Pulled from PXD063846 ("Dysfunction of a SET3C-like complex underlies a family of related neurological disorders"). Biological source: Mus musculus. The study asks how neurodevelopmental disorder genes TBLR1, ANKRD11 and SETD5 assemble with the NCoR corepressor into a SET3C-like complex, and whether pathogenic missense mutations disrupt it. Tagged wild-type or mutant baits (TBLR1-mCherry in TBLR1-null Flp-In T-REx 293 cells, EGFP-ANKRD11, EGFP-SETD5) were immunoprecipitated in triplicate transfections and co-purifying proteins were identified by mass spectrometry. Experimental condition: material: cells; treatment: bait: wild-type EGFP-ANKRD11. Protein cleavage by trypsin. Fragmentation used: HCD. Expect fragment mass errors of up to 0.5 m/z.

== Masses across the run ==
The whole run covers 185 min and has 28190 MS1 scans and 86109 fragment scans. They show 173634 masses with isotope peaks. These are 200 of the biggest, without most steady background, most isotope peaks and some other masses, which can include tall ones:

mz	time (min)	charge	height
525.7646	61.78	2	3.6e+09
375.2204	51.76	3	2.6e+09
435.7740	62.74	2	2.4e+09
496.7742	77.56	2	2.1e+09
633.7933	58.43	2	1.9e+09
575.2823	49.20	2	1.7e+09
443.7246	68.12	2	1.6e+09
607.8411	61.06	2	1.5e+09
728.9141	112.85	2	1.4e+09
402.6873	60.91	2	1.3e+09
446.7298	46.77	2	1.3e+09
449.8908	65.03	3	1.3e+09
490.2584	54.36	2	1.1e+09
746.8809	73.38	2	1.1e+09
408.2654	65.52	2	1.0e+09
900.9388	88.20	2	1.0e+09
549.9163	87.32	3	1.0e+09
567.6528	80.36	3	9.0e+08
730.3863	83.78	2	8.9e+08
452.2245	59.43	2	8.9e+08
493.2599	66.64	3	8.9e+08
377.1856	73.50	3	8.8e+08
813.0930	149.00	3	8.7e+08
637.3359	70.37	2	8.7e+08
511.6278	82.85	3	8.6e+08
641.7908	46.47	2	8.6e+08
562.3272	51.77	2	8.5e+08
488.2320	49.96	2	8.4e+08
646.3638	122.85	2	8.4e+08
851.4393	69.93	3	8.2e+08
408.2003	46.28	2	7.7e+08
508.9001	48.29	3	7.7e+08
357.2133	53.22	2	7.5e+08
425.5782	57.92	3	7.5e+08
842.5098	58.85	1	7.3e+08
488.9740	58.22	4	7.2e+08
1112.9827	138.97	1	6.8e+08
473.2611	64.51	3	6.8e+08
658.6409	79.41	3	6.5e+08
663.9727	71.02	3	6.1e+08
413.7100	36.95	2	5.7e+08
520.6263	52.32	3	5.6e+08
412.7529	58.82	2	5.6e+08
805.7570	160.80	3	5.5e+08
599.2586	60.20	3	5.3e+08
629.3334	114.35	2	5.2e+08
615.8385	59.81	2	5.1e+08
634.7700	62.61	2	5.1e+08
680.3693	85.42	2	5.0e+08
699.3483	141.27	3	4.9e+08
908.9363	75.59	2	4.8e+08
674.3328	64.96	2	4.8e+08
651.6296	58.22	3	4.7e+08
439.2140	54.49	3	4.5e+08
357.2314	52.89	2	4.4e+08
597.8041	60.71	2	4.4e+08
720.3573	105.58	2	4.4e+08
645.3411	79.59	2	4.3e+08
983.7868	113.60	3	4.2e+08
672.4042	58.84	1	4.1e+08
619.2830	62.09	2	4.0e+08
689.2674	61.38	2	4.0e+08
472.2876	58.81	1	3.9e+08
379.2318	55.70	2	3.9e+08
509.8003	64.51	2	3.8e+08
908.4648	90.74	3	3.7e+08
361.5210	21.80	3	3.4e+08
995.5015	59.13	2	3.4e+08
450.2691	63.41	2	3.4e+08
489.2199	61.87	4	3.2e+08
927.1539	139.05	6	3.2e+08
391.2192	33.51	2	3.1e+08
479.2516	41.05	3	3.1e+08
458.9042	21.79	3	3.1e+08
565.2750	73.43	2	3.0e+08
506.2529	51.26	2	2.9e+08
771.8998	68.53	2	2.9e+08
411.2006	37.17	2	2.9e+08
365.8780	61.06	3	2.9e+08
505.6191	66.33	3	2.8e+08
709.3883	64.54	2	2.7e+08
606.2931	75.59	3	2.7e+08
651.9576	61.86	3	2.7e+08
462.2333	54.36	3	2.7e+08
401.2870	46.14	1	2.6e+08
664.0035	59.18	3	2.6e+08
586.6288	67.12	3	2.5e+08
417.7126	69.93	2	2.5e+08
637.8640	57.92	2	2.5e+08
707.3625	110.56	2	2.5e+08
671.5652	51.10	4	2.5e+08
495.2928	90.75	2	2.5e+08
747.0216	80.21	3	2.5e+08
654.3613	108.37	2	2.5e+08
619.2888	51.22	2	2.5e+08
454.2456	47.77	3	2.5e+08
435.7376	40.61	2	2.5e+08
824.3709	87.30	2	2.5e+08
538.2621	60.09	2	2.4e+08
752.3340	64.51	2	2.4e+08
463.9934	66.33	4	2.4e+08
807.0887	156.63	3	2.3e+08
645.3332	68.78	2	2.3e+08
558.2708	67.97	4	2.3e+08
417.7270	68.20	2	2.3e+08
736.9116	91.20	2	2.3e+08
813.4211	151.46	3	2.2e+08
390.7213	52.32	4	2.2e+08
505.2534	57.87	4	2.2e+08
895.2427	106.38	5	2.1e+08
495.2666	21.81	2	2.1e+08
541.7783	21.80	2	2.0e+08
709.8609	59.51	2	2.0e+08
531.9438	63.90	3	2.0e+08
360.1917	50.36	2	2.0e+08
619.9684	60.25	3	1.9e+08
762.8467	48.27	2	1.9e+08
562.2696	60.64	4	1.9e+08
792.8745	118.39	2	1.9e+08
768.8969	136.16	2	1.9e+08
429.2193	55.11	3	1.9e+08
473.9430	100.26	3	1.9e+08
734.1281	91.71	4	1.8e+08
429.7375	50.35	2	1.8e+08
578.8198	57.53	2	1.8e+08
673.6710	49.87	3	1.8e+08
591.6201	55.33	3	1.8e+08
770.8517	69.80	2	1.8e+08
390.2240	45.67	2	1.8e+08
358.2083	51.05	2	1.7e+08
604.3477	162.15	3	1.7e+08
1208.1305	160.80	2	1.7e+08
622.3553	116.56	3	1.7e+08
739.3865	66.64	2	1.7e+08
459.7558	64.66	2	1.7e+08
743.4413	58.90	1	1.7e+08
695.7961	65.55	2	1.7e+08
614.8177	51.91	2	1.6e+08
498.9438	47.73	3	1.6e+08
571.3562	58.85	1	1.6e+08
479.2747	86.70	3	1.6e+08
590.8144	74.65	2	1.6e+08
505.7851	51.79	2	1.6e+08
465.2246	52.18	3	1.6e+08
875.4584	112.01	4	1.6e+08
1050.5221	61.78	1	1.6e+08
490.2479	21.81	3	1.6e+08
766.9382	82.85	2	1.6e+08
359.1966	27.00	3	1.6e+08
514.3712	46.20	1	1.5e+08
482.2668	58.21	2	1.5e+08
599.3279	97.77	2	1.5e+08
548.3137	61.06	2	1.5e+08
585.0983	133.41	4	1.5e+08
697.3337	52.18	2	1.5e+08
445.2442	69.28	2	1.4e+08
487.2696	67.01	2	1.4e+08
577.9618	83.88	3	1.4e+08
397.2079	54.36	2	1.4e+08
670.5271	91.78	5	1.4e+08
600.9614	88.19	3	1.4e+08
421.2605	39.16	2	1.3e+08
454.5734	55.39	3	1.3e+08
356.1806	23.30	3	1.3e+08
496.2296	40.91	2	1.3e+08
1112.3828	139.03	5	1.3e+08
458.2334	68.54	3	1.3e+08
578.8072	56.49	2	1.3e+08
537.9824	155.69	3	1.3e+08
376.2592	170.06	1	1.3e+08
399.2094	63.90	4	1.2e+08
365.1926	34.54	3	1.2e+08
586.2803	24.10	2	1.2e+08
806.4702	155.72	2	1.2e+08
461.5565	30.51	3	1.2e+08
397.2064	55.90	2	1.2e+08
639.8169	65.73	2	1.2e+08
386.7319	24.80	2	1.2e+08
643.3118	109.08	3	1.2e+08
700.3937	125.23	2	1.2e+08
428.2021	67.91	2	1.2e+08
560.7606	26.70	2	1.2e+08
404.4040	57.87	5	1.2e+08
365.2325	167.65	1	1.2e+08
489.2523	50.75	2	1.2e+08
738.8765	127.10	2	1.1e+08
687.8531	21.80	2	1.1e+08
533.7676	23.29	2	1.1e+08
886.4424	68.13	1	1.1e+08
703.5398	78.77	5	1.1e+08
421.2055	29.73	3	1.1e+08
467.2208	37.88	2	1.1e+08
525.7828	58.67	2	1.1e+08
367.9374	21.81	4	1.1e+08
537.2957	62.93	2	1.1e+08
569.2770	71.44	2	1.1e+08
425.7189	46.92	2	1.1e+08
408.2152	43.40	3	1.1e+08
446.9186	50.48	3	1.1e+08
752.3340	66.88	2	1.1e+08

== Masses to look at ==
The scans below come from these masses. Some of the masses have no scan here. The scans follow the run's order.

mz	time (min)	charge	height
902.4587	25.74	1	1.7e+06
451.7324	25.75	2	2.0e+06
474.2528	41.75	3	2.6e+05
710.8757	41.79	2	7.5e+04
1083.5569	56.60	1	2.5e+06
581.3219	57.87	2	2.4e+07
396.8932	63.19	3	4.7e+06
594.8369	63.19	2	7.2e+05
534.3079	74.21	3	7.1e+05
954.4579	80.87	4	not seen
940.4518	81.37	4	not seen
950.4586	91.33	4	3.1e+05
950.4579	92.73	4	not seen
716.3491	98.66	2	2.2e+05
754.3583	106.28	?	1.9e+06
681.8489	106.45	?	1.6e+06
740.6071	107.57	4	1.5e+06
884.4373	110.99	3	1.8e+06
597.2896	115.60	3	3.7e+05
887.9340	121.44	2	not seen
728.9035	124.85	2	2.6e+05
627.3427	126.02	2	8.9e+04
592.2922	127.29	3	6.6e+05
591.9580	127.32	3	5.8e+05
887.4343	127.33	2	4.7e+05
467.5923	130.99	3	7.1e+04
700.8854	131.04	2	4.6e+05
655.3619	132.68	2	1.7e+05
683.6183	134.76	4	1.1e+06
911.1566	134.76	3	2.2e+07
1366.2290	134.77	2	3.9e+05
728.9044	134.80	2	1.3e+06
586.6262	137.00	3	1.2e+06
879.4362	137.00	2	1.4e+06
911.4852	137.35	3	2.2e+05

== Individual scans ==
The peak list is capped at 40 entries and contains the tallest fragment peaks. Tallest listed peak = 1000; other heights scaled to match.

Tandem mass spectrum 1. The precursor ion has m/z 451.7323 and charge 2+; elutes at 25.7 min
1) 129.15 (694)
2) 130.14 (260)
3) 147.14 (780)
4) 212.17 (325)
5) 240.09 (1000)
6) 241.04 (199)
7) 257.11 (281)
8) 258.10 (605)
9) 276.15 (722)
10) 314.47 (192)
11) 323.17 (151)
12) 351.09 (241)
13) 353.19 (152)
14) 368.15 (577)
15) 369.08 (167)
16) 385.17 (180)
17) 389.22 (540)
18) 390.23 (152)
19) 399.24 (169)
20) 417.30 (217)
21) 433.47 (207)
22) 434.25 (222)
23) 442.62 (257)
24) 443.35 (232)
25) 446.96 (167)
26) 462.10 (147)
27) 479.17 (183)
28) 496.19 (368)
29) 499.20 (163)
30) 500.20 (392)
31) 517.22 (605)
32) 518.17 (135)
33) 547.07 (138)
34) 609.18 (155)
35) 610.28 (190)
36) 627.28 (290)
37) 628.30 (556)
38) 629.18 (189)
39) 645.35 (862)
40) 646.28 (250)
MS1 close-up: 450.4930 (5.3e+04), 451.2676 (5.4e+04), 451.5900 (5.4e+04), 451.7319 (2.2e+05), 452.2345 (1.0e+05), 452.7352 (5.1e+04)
Candidate: EQQQIEK (very high)
Ions assigned: 147.14 is y1, 276.15 is y2, 389.22 is y3, 517.22 is y4, 645.35 is y5, 323.17 is y5 2+, 258.10 is b2, 627.28 is b5, 129.15 is y1-H2O, 240.09 is b2-H2O, 368.15 is b3-H2O, 496.19 is b4-H2O, 610.28 is b5-NH3, 442.62 is prec-H2O 2+, 390.23 is y3 13C, 518.17 is y4 13C, 646.28 is y5 13C

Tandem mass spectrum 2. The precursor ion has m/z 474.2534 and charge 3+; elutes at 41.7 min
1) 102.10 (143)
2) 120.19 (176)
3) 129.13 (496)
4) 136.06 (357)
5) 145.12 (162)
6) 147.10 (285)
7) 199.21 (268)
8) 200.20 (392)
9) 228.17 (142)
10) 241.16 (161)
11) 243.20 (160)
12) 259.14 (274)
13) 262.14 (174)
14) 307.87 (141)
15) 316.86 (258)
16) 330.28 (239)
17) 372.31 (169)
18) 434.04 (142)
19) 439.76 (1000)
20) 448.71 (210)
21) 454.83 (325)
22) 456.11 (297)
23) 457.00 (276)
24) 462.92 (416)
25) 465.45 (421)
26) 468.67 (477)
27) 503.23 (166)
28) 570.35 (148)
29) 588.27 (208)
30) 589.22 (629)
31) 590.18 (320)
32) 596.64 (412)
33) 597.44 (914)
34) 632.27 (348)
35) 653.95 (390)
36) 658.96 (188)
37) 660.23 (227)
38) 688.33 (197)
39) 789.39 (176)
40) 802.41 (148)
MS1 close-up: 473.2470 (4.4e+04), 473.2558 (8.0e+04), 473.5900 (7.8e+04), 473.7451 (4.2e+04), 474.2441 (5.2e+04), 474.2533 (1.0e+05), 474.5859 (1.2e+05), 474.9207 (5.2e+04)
Candidate: NIREFEEEKVK (high)
Ions assigned: 147.10 is y1, 503.23 is y4, 632.27 is y5, 316.86 is y5 2+, 454.83 is y7 2+, 597.44 is y9 2+, 653.95 is y10 2+, 660.23 is b5, 789.39 is b6, 129.13 is y1-H2O, 372.31 is y6-H2O 2+, 200.20 is a2, 228.17 is b2 or y2-H2O, 588.27 is b9 2+ or y9-H2O 2+, 120.19 is immonium F

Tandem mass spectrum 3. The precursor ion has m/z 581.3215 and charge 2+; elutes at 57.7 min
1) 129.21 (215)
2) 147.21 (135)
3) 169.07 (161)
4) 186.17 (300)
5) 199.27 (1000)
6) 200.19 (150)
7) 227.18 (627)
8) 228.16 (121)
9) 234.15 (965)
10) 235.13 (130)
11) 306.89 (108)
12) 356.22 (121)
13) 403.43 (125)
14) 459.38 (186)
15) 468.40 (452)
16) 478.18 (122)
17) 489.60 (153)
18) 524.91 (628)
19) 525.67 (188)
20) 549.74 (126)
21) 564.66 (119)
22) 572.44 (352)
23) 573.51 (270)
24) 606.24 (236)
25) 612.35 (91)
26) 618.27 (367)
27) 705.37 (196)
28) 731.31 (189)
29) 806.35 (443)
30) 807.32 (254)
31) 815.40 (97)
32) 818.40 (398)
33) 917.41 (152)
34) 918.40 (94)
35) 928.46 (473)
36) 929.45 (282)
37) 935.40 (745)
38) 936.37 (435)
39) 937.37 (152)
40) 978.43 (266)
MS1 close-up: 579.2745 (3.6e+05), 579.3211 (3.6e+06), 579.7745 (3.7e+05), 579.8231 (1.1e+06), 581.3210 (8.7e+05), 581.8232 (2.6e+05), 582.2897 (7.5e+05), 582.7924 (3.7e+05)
Candidate: ILETVKEDSK (very high)
Ions assigned: 147.21 is y1, 234.15 is y2, 478.18 is y4, 606.24 is y5, 705.37 is y6, 806.35 is y7, 935.40 is y8, 468.40 is y8 2+, 524.91 is y9 2+, 227.18 is b2, 356.22 is b3, 928.46 is b8, 917.41 is y8-H2O, 459.38 is y8-H2O 2+, 199.27 is a2, 572.44 is prec-H2O 2+, 807.32 is y7 13C, 929.45 is b8 13C, 936.37 is y8 13C

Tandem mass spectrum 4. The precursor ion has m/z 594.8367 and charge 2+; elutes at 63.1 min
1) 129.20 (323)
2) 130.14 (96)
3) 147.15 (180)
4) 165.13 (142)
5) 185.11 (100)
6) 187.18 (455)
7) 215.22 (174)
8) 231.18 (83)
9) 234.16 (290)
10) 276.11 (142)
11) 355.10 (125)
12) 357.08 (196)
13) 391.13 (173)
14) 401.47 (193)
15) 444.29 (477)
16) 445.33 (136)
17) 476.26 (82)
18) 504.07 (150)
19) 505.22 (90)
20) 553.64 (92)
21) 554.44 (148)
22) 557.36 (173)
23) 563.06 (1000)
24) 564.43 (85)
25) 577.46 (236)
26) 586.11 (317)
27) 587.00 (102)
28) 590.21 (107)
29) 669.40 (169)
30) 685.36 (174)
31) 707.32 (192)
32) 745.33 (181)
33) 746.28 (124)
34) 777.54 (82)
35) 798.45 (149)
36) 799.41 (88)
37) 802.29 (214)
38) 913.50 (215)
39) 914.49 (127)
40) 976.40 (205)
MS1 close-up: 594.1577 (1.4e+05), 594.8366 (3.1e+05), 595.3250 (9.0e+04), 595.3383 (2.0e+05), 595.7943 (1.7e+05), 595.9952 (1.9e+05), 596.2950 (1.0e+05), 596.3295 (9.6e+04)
Candidate: M(ox)QDIKLPLSK (very high)
Ions assigned: 147.15 is y1, 234.16 is y2, 444.29 is y4, 557.36 is y5, 685.36 is y6, 798.45 is y7, 913.50 is y8, 276.11 is b2, 391.13 is b3, 504.07 is b4, 745.33 is b6, 129.20 is y1-H2O, 476.26 is a4, 586.11 is prec-H2O 2+, 445.33 is y4 13C, 799.41 is y7 13C, 914.49 is y8 13C

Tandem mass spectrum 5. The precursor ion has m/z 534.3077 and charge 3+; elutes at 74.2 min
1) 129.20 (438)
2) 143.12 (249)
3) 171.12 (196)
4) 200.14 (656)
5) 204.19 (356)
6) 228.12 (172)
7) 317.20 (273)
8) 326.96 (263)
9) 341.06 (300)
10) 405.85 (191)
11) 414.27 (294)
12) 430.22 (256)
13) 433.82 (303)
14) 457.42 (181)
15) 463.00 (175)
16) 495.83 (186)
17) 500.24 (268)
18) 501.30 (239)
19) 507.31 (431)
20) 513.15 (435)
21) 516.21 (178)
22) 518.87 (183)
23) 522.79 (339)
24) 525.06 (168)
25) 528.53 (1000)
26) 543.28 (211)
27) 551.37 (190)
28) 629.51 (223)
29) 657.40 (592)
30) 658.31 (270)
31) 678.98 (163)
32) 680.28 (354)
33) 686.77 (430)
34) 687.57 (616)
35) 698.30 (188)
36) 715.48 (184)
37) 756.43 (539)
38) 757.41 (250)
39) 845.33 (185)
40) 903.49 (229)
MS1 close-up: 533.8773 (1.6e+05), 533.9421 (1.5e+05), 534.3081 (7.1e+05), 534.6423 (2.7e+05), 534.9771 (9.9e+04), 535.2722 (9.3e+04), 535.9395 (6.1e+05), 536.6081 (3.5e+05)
Candidate: KVANSPTM(ox)VNLLLGK (very high)
Ions assigned: 204.19 is y2, 317.20 is y3, 430.22 is y4, 543.28 is y5, 657.40 is y6, 756.43 is y7, 903.49 is y8, 551.37 is y10 2+, 687.57 is y13 2+, 228.12 is b2, 500.24 is b5, 698.30 is b7, 845.33 is b8, 414.27 is b8-H2O 2+, 200.14 is a2, 528.53 is prec-H2O 3+, 658.31 is y6 13C, 757.41 is y7 13C

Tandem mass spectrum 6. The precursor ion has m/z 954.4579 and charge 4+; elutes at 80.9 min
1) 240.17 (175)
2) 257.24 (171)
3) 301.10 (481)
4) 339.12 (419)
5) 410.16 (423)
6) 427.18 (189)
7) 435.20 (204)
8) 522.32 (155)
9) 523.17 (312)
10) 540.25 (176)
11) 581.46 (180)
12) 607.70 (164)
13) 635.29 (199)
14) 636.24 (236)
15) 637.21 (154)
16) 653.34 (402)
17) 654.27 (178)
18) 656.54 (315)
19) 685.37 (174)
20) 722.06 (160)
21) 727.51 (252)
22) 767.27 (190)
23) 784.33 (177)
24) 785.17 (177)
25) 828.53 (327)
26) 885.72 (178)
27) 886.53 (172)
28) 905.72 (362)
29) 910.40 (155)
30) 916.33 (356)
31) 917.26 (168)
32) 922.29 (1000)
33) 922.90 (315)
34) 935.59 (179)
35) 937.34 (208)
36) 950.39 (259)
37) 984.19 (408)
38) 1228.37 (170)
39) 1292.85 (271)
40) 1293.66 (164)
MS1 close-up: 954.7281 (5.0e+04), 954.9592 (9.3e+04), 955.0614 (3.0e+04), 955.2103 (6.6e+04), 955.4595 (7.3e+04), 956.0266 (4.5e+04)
Candidate: QQVALLMQM(ox)TAEESANSPVDTTPKH(cam)PSQSTVC(cam)QK (very low) / QQVALLMQM(ox)TAEESANSPVDTTPK(cam)HPSQSTVC(cam)QK (very low) / QQVALLM(ox)QMTAEESANSPVDTTPKH(cam)PSQSTVC(cam)QK (very low)
Ions assigned (first sequence): 435.20 is y3, 635.29 is y5, 937.34 is y8, 727.51 is y12 2+, 828.53 is y14 2+, 935.59 is y16 2+, 984.19 is y17 2+, 656.54 is y17 3+, 685.37 is y18 3+, 1292.85 is y23 2+, 427.18 is b4, 540.25 is b5, 653.34 is b6, 784.33 is b7, 339.12 is b3-NH3, 410.16 is b4-NH3, 522.32 is b5-H2O, 636.24 is b6-NH3, 767.27 is b7-NH3, 885.72 is y24 3+ or y15 2+, 1228.37 is y22 2+ or y10, 654.27 is b6 13C

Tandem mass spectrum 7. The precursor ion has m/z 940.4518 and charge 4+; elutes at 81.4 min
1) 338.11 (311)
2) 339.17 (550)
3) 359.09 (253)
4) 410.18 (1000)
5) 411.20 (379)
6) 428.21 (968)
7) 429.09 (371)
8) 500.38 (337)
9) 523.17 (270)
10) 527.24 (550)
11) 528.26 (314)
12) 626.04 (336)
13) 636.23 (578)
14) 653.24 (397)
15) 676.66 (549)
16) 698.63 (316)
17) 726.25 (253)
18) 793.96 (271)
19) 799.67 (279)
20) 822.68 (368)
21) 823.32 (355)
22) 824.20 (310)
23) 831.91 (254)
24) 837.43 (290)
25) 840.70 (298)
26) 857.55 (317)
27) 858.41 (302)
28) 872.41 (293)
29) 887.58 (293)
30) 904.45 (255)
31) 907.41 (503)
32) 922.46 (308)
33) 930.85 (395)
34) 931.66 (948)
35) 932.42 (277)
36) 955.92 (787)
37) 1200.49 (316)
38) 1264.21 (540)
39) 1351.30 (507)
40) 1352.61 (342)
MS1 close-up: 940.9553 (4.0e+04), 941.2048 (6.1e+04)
Candidate: QQVALLMQM(ox)TAEESANSPVDTTPKHPSQSTVC(cam)QK picked at isotope +1 (low) / QQVALLM(ox)QMTAEESANSPVDTTPKHPSQSTVC(cam)QK picked at isotope +1 (very low)
Ions assigned (first sequence): 857.55 is y15 2+, 955.92 is y17 2+, 1264.21 is y23 2+, 653.24 is b6, 523.17 is b5-NH3, 837.43 is y23-H2O 3+ or y23-NH3 3+

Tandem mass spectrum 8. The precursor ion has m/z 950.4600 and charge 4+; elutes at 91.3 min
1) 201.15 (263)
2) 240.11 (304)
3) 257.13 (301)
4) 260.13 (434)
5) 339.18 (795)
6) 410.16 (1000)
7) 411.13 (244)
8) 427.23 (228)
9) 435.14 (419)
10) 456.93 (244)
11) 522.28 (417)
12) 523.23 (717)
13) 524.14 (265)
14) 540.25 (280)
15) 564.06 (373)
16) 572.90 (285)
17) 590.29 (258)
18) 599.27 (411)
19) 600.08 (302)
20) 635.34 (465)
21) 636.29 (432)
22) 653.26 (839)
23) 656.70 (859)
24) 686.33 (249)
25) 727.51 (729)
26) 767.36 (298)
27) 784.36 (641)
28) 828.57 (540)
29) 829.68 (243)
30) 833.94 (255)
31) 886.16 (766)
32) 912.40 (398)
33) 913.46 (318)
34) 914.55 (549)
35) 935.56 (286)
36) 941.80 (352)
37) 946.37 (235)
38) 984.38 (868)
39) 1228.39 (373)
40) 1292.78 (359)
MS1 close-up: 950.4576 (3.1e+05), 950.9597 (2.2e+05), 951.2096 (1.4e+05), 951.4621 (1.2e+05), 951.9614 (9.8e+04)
Candidate: QQVALLMQMTAEESANSPVDTTPKH(cam)PSQSTVC(cam)QK (very low) / QQVALLMQMTAEESANSPVDTTPK(cam)HPSQSTVC(cam)QK (very low)
Ions assigned (first sequence): 435.14 is y3, 635.34 is y5, 727.51 is y12 2+, 828.57 is y14 2+, 935.56 is y16 2+, 984.38 is y17 2+, 1292.78 is y23 2+, 427.23 is b4, 540.25 is b5, 653.26 is b6, 784.36 is b7, 912.40 is b8, 456.93 is b8 2+, 572.90 is b10 2+, 410.16 is b4-NH3, 523.23 is b5-NH3, 767.36 is b7-NH3, 257.13 is b2 or y2-H2O, 1228.39 is y10 or y22 2+, 411.13 is b4-NH3 13C, 524.14 is b5-NH3 13C

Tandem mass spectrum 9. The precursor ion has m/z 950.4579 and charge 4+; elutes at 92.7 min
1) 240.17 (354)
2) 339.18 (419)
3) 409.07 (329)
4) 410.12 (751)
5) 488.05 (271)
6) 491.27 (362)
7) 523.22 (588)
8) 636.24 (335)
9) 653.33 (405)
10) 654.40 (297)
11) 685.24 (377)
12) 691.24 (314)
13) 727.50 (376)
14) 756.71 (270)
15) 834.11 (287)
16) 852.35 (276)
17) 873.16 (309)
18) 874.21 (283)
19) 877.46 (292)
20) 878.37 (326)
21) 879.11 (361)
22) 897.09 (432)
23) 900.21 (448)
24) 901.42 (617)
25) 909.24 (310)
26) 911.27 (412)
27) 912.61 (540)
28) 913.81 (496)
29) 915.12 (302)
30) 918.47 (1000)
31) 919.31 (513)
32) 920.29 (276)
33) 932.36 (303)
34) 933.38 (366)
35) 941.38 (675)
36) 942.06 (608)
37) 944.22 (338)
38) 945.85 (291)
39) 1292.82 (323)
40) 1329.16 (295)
Candidate: QQVALLMQMTAEESANSPVDTTPK(cam)HPSQSTVC(cam)QK (very low) / QQVALLMQMTAEESANSPVDTTPKH(cam)PSQSTVC(cam)QK (very low)
Ions assigned (first sequence): 727.50 is y12 2+, 1292.82 is y23 2+, 653.33 is b6, 912.61 is b8

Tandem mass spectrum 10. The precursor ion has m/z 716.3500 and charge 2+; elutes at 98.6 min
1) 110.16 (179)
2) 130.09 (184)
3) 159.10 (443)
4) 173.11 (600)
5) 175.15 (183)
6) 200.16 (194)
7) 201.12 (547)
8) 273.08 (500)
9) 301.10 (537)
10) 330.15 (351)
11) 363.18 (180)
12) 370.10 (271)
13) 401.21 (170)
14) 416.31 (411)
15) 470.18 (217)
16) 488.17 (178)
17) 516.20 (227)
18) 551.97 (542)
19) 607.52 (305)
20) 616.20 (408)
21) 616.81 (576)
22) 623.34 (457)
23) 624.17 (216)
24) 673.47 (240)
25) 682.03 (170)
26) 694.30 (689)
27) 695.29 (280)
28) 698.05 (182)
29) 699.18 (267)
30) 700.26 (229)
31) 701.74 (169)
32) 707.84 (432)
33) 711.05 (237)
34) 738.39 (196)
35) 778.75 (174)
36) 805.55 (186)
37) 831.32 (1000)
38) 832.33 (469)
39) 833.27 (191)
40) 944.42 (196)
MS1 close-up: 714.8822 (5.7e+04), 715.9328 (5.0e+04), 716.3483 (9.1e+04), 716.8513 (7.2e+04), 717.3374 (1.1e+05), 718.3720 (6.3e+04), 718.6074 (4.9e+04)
Candidate: SLEASLHAMESTR (very high)
Ions assigned: 175.15 is y1, 363.18 is y3, 623.34 is y5, 694.30 is y6, 831.32 is y7, 416.31 is y7 2+, 944.42 is y8, 516.20 is y9 2+, 551.97 is y10 2+, 616.20 is y11 2+, 201.12 is b2, 330.15 is b3, 401.21 is b4, 488.17 is b5, 738.39 is b7, 470.18 is b5-H2O, 173.11 is a2, 110.16 is immonium H, 624.17 is y5 13C, 695.29 is y6 13C, 832.33 is y7 13C

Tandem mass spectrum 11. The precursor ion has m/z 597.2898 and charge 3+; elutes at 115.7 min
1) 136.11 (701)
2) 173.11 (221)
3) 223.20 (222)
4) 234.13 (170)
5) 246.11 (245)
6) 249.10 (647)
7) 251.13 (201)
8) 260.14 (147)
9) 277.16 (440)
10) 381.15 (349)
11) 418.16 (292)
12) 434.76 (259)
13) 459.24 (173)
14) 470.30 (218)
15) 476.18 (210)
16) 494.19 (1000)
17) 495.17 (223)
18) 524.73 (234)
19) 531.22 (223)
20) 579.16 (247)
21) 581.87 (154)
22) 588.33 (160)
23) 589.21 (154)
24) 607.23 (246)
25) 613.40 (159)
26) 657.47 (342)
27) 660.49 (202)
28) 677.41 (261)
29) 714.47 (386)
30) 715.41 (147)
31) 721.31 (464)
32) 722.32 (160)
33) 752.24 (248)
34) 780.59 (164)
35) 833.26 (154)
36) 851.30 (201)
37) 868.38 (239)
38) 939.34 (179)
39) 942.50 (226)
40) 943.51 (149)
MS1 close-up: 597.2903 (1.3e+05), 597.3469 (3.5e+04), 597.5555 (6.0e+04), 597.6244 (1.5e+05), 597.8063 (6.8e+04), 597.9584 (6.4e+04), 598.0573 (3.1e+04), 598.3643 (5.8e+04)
Candidate: LYTVC(cam)DVAM(ox)NIIM(ox)SK (very high)
Ions assigned: 234.13 is y2, 381.15 is y3, 494.19 is y4, 607.23 is y5, 721.31 is y6, 868.38 is y7, 434.76 is y7 2+, 939.34 is y8, 470.30 is y8 2+, 657.47 is y11 2+, 277.16 is b2, 752.24 is b6, 851.30 is b7, 476.18 is y4-H2O, 459.24 is b4-H2O, 249.10 is a2, 136.11 is immonium Y, 495.17 is y4 13C, 722.32 is y6 13C

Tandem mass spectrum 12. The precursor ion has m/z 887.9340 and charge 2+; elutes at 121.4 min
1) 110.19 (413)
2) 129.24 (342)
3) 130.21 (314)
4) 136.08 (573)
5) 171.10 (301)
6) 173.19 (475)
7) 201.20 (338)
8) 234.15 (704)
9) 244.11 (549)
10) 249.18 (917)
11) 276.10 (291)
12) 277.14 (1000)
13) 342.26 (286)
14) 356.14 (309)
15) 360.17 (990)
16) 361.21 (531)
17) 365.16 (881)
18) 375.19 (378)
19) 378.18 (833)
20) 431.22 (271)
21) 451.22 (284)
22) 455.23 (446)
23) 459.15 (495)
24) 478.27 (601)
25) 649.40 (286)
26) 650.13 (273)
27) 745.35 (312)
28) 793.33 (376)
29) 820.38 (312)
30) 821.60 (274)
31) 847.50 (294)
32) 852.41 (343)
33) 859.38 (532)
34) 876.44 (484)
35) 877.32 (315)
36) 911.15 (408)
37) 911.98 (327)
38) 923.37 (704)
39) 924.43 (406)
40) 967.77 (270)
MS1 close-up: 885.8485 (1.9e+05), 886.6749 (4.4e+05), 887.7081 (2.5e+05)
Candidate: LYTVC(cam)DVAM(ox)NIIMSK picked at isotope +1 (very high)
Ions assigned: 234.15 is y2, 365.16 is y3, 478.27 is y4, 852.41 is y7, 923.37 is y8, 649.40 is y11 2+, 277.14 is b2, 378.18 is b3, 360.17 is b3-H2O, 249.18 is a2, 136.08 is immonium Y, 924.43 is y8 13C

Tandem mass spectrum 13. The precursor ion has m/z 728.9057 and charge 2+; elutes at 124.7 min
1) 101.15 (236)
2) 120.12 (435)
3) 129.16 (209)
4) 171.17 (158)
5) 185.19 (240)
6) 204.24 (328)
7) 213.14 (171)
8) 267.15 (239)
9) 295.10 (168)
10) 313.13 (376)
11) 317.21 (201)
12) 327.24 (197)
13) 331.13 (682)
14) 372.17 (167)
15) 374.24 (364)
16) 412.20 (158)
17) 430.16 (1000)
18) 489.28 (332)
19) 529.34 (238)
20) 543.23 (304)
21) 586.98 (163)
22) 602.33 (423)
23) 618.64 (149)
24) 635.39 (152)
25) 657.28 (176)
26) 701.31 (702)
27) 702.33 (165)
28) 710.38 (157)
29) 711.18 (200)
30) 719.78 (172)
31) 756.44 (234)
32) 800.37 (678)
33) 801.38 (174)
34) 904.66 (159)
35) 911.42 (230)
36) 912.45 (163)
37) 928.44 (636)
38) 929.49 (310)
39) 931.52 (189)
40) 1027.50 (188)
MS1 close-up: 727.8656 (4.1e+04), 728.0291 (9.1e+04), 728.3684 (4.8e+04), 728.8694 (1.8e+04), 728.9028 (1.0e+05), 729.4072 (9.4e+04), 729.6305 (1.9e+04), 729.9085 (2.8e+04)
Candidate: no peptide assigned

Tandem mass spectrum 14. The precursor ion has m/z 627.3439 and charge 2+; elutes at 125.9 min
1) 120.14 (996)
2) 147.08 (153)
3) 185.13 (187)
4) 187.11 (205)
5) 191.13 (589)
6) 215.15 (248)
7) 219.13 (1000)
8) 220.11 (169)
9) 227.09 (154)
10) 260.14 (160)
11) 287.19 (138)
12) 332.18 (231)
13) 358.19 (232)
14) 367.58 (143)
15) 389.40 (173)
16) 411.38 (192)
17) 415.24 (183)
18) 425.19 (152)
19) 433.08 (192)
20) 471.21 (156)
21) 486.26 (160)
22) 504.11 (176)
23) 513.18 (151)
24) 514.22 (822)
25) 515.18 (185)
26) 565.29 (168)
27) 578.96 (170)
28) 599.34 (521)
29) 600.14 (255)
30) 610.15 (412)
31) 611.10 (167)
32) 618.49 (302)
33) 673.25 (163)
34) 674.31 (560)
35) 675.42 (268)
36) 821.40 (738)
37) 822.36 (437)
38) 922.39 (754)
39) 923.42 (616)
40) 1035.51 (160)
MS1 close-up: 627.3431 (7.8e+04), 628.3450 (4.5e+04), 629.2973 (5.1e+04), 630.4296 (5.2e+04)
Candidate: FALTFGLDQ(deam)IK (low) / FALTFGLDQ(deam)LK (low)
Ions assigned (first sequence): 147.08 is y1, 260.14 is y2, 389.40 is y3, 504.11 is y4, 674.31 is y6, 821.40 is y7, 411.38 is y7 2+, 922.39 is y8, 1035.51 is y9, 219.13 is b2, 332.18 is b3, 433.08 is b4, 486.26 is y4-H2O, 415.24 is b4-H2O, 191.13 is a2, 618.49 is prec-H2O 2+, 675.42 is y6 13C, 822.36 is y7 13C

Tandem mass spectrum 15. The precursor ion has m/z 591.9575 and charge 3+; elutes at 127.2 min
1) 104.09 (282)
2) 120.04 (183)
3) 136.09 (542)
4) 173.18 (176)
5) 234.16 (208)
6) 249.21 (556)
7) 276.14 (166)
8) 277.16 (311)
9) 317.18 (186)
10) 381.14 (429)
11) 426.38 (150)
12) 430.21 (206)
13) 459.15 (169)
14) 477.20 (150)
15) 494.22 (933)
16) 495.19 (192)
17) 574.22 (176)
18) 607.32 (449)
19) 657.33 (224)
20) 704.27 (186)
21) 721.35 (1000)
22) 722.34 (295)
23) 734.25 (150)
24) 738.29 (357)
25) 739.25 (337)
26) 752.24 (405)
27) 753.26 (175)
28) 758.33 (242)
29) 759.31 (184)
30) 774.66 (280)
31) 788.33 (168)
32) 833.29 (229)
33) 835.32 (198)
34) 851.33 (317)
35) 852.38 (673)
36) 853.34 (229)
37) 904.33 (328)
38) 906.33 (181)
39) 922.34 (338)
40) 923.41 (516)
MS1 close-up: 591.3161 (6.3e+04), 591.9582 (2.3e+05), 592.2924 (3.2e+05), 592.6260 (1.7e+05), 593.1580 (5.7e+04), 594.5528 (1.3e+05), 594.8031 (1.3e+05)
Against scan 11, the neutral mass is about 16.00 Da lighter. Recurring here: scan 11's b2, b6, b7, y2, y3, y4, y5 and y6. Shifted by that mass: scan 11's y7 to 852.38, y8 to 923.41.
Candidate: LYTVC(cam)DVAMNIIM(ox)SK (very high)
Ions assigned: 234.16 is y2, 381.14 is y3, 494.22 is y4, 607.32 is y5, 721.35 is y6, 852.38 is y7, 923.41 is y8, 277.16 is b2, 477.20 is b4, 752.24 is b6, 851.33 is b7, 426.38 is b7 2+, 922.34 is b8, 704.27 is y6-NH3, 459.15 is b4-H2O, 734.25 is b6-H2O, 249.21 is a2, 104.09 is immonium M, 136.09 is immonium Y, 495.19 is y4 13C, 722.34 is y6 13C, 753.26 is b6 13C, 853.34 is y7 13C

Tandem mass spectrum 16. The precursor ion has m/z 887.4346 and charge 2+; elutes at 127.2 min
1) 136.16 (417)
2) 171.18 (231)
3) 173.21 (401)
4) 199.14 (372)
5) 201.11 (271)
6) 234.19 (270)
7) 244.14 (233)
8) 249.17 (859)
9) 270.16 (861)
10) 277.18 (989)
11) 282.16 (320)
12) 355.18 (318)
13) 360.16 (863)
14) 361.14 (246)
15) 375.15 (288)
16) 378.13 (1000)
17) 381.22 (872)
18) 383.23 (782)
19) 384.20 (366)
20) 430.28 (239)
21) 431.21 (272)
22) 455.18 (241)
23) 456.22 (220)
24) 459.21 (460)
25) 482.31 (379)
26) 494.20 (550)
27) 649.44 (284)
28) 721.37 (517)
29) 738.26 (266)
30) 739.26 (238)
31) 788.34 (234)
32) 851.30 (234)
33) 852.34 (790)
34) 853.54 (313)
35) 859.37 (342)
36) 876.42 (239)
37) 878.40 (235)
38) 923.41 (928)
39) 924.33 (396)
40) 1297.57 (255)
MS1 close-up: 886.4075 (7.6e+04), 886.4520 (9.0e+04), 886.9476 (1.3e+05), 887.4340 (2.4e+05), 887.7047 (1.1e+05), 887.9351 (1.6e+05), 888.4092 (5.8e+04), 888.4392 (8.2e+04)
Same neutral mass as scan 15, at another charge and at about the same time. The peaks in common include scan 15's b2, b7, y2, y3, y4, y6, y7 and y8.
Candidate: LYTVC(cam)DVAMNIIM(ox)SK (very high)
Ions assigned: 234.19 is y2, 381.22 is y3, 494.20 is y4, 721.37 is y6, 852.34 is y7, 923.41 is y8, 1297.57 is y11, 649.44 is y11 2+, 277.18 is b2, 378.13 is b3, 851.30 is b7, 360.16 is b3-H2O, 459.21 is b4-H2O, 249.17 is a2, 878.40 is prec-H2O 2+, 136.16 is immonium Y, 361.14 is b3-H2O 13C, 853.54 is y7 13C, 924.33 is y8 13C

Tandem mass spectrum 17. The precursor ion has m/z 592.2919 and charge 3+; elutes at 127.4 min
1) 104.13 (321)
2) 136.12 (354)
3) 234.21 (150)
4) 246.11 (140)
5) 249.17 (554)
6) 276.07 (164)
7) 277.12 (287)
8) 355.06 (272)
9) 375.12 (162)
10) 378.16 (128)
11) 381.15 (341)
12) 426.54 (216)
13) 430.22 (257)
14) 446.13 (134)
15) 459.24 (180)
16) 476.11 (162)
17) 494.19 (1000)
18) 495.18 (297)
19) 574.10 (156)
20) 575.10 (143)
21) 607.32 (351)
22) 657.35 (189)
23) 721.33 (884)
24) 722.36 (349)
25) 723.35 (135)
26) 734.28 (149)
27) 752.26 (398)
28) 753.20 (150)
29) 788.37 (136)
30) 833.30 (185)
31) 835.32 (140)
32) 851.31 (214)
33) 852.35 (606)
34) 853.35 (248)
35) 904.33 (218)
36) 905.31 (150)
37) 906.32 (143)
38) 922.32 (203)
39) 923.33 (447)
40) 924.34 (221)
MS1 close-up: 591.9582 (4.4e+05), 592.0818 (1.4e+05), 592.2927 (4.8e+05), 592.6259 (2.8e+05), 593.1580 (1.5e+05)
Candidate: LYTVC(cam)DVAMNIIM(ox)SK picked at isotope +1 (very high)
Ions assigned: 234.21 is y2, 381.15 is y3, 494.19 is y4, 607.32 is y5, 721.33 is y6, 852.35 is y7, 923.33 is y8, 277.12 is b2, 378.16 is b3, 752.26 is b6, 851.31 is b7, 922.32 is b8, 476.11 is y4-H2O, 835.32 is y7-NH3, 459.24 is b4-H2O, 734.28 is b6-H2O, 833.30 is b7-H2O, 904.33 is b8-H2O, 249.17 is a2, 426.54 is y7 2+ or b7 2+, 104.13 is immonium M, 136.12 is immonium Y, 495.18 is y4 13C, 722.36 is y6 13C, 753.20 is b6 13C, 853.35 is y7 13C, 905.31 is b8-H2O 13C, 924.34 is y8 13C

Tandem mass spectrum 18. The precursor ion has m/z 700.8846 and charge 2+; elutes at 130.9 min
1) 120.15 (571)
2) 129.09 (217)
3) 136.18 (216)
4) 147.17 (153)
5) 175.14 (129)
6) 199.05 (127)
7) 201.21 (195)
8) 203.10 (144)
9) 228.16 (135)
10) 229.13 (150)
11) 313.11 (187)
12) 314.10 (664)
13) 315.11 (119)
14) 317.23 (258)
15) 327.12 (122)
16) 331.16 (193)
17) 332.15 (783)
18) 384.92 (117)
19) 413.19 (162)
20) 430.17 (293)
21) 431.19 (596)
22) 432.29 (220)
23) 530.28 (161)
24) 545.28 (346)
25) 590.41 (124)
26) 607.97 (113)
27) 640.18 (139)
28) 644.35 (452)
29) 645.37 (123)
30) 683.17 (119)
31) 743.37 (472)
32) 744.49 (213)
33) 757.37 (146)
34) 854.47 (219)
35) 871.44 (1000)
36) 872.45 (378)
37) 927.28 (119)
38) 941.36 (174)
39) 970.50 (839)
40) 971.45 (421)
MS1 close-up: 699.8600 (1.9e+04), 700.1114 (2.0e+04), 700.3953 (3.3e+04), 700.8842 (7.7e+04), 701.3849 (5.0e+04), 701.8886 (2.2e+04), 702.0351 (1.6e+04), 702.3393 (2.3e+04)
Candidate: DSQ(deam)VVQVVLDGLK (very high)
Ions assigned: 147.17 is y1, 317.23 is y3, 545.28 is y5, 644.35 is y6, 743.37 is y7, 871.44 is y8, 970.50 is y9, 203.10 is b2, 332.15 is b3, 431.19 is b4, 530.28 is b5, 757.37 is b7, 129.09 is y1-H2O, 854.47 is y8-NH3, 314.10 is b3-H2O, 413.19 is b4-H2O, 640.18 is b6-H2O, 175.14 is a2, 645.37 is y6 13C, 744.49 is y7 13C, 872.45 is y8 13C, 971.45 is y9 13C

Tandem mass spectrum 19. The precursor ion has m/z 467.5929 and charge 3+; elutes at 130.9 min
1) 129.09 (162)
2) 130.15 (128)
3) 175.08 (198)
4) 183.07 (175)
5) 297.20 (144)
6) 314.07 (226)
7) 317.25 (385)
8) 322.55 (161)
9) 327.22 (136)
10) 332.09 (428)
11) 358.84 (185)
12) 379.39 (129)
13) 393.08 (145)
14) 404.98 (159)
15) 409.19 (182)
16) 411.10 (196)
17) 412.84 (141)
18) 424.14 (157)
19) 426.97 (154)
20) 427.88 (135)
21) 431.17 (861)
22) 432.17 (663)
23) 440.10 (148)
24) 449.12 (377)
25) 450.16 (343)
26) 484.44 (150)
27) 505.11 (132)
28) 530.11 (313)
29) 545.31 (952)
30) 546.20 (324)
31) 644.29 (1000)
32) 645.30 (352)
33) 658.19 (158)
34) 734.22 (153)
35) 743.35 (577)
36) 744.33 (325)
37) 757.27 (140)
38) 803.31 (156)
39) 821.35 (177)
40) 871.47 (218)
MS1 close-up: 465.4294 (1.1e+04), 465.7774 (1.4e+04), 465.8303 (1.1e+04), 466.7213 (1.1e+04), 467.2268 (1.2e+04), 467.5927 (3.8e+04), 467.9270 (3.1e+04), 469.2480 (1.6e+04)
Same neutral mass as scan 18, in a different charge state and at about the same time. The peaks in common include that scan's b4, b5, b7, y3, y5, y6, y7 and y8.
Candidate: DSQ(deam)VVQVVLDGLK (high)
Ions assigned: 317.25 is y3, 545.31 is y5, 644.29 is y6, 322.55 is y6 2+, 743.35 is y7, 871.47 is y8, 332.09 is b3, 431.17 is b4, 530.11 is b5, 658.19 is b6, 757.27 is b7, 379.39 is b7 2+, 129.09 is y1-H2O, 175.08 is a2, 546.20 is y5 13C, 645.30 is y6 13C, 744.33 is y7 13C

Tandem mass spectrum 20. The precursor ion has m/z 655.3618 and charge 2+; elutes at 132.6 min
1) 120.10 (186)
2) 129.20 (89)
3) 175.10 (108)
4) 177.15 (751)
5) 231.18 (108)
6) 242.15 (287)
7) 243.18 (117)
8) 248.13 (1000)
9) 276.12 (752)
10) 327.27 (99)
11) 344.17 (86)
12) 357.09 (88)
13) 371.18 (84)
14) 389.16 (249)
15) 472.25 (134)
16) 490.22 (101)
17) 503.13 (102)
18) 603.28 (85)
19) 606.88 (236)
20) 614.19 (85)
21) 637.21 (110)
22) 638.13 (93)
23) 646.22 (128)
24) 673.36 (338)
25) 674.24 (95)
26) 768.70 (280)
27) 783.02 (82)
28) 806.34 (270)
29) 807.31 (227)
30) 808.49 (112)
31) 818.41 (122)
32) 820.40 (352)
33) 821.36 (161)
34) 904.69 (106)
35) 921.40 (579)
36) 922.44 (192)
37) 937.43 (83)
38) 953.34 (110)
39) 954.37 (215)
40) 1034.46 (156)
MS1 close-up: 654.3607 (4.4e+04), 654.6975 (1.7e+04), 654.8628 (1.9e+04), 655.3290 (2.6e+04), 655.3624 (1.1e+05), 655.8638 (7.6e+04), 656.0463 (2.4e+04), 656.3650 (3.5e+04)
Candidate: (cam)-FALTFGLDQIK (very low) / (cam)-FALTFGLDQLK (very low)
Ions assigned (first sequence): 503.13 is y4, 673.36 is y6, 820.40 is y7, 921.40 is y8, 1034.46 is y9, 276.12 is b2, 389.16 is b3, 490.22 is b4, 637.21 is b5, 922.44 is b8, 242.15 is y2-H2O, 472.25 is b4-H2O, 177.15 is a1, 248.13 is a2, 371.18 is b3-H2O or y3-NH3, 646.22 is prec-H2O 2+, 120.10 is immonium F, 674.24 is y6 13C, 821.36 is y7 13C

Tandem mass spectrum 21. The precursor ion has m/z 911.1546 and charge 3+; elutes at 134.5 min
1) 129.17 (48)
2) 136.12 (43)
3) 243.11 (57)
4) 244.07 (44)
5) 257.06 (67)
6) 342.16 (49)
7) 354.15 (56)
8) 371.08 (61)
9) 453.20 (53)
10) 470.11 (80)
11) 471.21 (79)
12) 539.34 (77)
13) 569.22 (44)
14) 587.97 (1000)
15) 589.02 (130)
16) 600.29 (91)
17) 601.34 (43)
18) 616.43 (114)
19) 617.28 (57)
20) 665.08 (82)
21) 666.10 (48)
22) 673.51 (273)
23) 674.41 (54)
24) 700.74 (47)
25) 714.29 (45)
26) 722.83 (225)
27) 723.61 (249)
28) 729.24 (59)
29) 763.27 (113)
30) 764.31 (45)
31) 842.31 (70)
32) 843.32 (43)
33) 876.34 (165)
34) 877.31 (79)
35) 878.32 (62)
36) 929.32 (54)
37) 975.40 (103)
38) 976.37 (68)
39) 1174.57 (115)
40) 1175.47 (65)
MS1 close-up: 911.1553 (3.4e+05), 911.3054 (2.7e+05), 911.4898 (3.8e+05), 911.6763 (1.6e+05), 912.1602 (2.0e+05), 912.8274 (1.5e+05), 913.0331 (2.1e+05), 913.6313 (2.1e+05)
Candidate: KDQVEYLVQQNVIPPFC(cam)NLLSVK (very high)
Ions assigned: 539.34 is y9 2+, 1174.57 is y10, 587.97 is y10 2+, 471.21 is b4, 600.29 is b5, 763.27 is b6, 975.40 is b8, 616.43 is b10 2+, 722.83 is b12 2+, 354.15 is b3-H2O, 453.20 is b4-H2O, 665.08 is b11-NH3 2+, 673.51 is b11 2+ or y6, 876.34 is b7 or b15 2+, 136.12 is immonium Y, 601.34 is b5 13C, 764.31 is b6 13C, 976.37 is b8 13C, 1175.47 is y10 13C

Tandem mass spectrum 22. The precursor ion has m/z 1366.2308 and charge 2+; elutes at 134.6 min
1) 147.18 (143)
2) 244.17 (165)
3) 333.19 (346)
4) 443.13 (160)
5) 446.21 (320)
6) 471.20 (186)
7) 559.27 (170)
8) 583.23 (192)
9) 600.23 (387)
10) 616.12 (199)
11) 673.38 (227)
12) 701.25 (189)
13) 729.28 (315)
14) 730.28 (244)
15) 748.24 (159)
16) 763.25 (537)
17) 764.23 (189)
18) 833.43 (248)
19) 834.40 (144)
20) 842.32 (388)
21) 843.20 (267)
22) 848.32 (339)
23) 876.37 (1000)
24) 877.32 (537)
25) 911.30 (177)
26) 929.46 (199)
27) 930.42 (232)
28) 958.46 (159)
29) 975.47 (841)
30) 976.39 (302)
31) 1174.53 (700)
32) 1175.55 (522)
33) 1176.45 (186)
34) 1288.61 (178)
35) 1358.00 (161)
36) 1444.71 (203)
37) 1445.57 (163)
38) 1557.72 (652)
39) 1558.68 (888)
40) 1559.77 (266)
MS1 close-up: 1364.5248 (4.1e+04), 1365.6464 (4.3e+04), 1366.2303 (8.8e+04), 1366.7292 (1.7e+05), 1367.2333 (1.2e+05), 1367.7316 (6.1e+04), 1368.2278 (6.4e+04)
The same neutral mass as scan 21, in a different charge state and at about the same time. Shared peaks include scan 21's b4, b5, b6, b8 and y10.
Candidate: KDQVEYLVQQNVIPPFC(cam)NLLSVK (very high)
Ions assigned: 147.18 is y1, 333.19 is y3, 446.21 is y4, 559.27 is y5, 673.38 is y6, 833.43 is y7, 1174.53 is y10, 244.17 is b2, 471.20 is b4, 600.23 is b5, 763.25 is b6, 876.37 is b7, 975.47 is b8, 1444.71 is b12, 1557.72 is b13, 583.23 is b5-NH3, 958.46 is b8-NH3, 443.13 is a4, 848.32 is a7, 1358.00 is prec-NH3 2+, 764.23 is b6 13C, 834.40 is y7 13C, 877.32 is b7 13C, 976.39 is b8 13C, 1175.55 is y10 13C, 1445.57 is b12 13C

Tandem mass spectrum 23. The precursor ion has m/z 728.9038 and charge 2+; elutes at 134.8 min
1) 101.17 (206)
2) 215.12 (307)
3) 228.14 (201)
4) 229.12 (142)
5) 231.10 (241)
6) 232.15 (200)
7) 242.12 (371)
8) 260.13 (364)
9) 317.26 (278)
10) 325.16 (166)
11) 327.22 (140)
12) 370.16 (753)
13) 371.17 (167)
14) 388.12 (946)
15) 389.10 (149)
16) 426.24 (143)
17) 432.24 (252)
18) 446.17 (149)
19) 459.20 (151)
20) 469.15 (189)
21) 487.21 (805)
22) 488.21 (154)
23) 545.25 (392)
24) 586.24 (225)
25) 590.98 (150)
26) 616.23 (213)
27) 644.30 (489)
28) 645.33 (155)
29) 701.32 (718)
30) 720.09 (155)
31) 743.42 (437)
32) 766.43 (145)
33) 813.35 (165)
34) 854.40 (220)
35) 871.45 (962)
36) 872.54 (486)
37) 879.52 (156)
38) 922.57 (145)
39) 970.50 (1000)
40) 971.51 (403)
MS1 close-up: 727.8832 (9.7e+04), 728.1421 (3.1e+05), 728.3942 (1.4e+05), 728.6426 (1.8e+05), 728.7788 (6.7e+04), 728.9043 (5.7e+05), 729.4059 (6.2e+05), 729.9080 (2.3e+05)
Against scan 19, the neutral mass is about 56.04 Da heavier. The peaks in common include that scan's y3, y5, y6, y7 and y8. Moved by the same mass: that scan's b3 to 388.12, b4 to 487.21, b5 to 586.24, b7 to 813.35.
Candidate: (cam)-DSQVVQVVLDGLK (moderate) / D(cam)SQVVQVVLDGLK (very low)
Ions assigned (first sequence): 260.13 is y2, 317.26 is y3, 432.24 is y4, 545.25 is y5, 644.30 is y6, 743.42 is y7, 871.45 is y8, 970.50 is y9, 388.12 is b3, 487.21 is b4, 586.24 is b5, 813.35 is b7, 854.40 is y8-NH3, 370.16 is b3-H2O, 469.15 is b4-H2O, 459.20 is a4, 242.12 is y2-H2O or b2-H2O, 720.09 is prec-H2O 2+, 389.10 is b3 13C, 488.21 is b4 13C, 645.33 is y6 13C, 872.54 is y8 13C, 971.51 is y9 13C

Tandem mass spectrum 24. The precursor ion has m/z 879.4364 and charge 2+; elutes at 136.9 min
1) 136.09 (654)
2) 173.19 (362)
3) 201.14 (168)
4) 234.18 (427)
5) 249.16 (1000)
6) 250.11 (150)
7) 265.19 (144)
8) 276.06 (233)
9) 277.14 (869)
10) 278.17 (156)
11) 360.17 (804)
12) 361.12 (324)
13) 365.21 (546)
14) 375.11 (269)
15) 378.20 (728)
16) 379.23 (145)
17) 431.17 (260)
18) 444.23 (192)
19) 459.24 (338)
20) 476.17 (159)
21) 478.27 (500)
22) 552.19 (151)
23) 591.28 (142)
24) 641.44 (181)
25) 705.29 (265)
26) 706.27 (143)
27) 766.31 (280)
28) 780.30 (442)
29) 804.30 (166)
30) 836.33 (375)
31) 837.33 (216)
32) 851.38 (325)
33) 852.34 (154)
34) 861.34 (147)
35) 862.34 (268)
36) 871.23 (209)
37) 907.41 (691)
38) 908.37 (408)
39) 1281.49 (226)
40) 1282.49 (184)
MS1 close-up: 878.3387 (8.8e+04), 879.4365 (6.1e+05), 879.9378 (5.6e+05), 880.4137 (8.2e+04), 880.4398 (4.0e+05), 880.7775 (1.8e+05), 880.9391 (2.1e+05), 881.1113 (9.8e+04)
Against scan 15, the neutral mass is about 15.99 Da lighter. Recurring here: that scan's b2, b7 and y2. Shifted by that mass: that scan's y3 to 365.21, y4 to 478.27, y5 to 591.28, y6 to 705.29, y7 to 836.33.
Candidate: LYTVC(cam)DVAMNIIMSK (very high)
Ions assigned: 234.18 is y2, 365.21 is y3, 478.27 is y4, 591.28 is y5, 705.29 is y6, 836.33 is y7, 907.41 is y8, 1281.49 is y11, 641.44 is y11 2+, 277.14 is b2, 378.20 is b3, 851.38 is b7, 360.17 is b3-H2O, 459.24 is b4-H2O, 249.16 is a2, 871.23 is prec-NH3 2+, 136.09 is immonium Y, 379.23 is b3 13C, 706.27 is y6 13C, 837.33 is y7 13C, 852.34 is b7 13C, 908.37 is y8 13C, 1282.49 is y11 13C

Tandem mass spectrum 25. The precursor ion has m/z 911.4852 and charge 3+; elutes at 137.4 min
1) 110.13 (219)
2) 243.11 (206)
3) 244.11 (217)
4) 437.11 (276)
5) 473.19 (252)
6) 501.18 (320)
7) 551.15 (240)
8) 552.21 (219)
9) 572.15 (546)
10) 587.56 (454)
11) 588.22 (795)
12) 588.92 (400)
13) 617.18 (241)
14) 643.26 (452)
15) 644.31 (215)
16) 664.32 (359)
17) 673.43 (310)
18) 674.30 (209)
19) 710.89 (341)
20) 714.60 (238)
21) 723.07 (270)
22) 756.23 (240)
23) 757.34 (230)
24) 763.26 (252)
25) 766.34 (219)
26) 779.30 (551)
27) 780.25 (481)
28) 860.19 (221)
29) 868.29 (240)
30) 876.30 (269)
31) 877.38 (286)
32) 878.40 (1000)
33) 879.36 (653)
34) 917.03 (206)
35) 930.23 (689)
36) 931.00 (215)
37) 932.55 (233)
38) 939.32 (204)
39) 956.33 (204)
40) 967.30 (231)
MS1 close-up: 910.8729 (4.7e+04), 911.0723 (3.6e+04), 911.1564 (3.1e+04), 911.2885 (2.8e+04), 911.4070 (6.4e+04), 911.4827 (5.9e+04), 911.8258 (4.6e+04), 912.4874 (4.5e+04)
Candidate: no confident match

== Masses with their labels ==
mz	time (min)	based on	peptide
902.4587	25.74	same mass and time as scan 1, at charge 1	EQQQIEK
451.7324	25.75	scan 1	EQQQIEK
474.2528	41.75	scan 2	NIREFEEEKVK
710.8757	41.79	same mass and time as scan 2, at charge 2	NIREFEEEKVK
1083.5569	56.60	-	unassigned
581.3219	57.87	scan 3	ILETVKEDSK
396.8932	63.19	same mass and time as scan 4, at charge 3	M(ox)QDIKLPLSK
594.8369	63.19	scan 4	M(ox)QDIKLPLSK
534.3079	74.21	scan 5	KVANSPTM(ox)VNLLLGK
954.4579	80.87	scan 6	QQVALLMQM(ox)TAEESANSPVDTTPKH(cam)PSQSTVC(cam)QK (only a guess)
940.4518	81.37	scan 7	QQVALLMQM(ox)TAEESANSPVDTTPKHPSQSTVC(cam)QK picked at isotope +1 (only a guess)
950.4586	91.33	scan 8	QQVALLMQMTAEESANSPVDTTPKH(cam)PSQSTVC(cam)QK (only a guess)
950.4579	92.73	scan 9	QQVALLMQMTAEESANSPVDTTPK(cam)HPSQSTVC(cam)QK (only a guess)
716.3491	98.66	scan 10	SLEASLHAMESTR
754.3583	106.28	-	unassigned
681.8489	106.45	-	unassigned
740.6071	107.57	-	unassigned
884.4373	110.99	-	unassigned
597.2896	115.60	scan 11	LYTVC(cam)DVAM(ox)NIIM(ox)SK
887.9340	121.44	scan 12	LYTVC(cam)DVAM(ox)NIIMSK picked at isotope +1
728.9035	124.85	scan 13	unassigned
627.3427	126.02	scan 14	FALTFGLDQ(deam)IK (I or L uncertain)
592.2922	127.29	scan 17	LYTVC(cam)DVAMNIIM(ox)SK picked at isotope +1
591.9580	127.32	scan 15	LYTVC(cam)DVAMNIIM(ox)SK
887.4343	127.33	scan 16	LYTVC(cam)DVAMNIIM(ox)SK
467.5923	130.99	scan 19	DSQ(deam)VVQVVLDGLK
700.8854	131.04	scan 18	DSQ(deam)VVQVVLDGLK
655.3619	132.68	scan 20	(cam)-FALTFGLDQIK (only a guess)
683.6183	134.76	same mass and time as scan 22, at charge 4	KDQVEYLVQQNVIPPFC(cam)NLLSVK
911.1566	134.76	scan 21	KDQVEYLVQQNVIPPFC(cam)NLLSVK
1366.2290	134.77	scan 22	KDQVEYLVQQNVIPPFC(cam)NLLSVK
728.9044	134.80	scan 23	(cam)-DSQVVQVVLDGLK (uncertain)
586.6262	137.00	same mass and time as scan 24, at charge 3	LYTVC(cam)DVAMNIIMSK
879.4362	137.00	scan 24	LYTVC(cam)DVAMNIIMSK
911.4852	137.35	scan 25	unassigned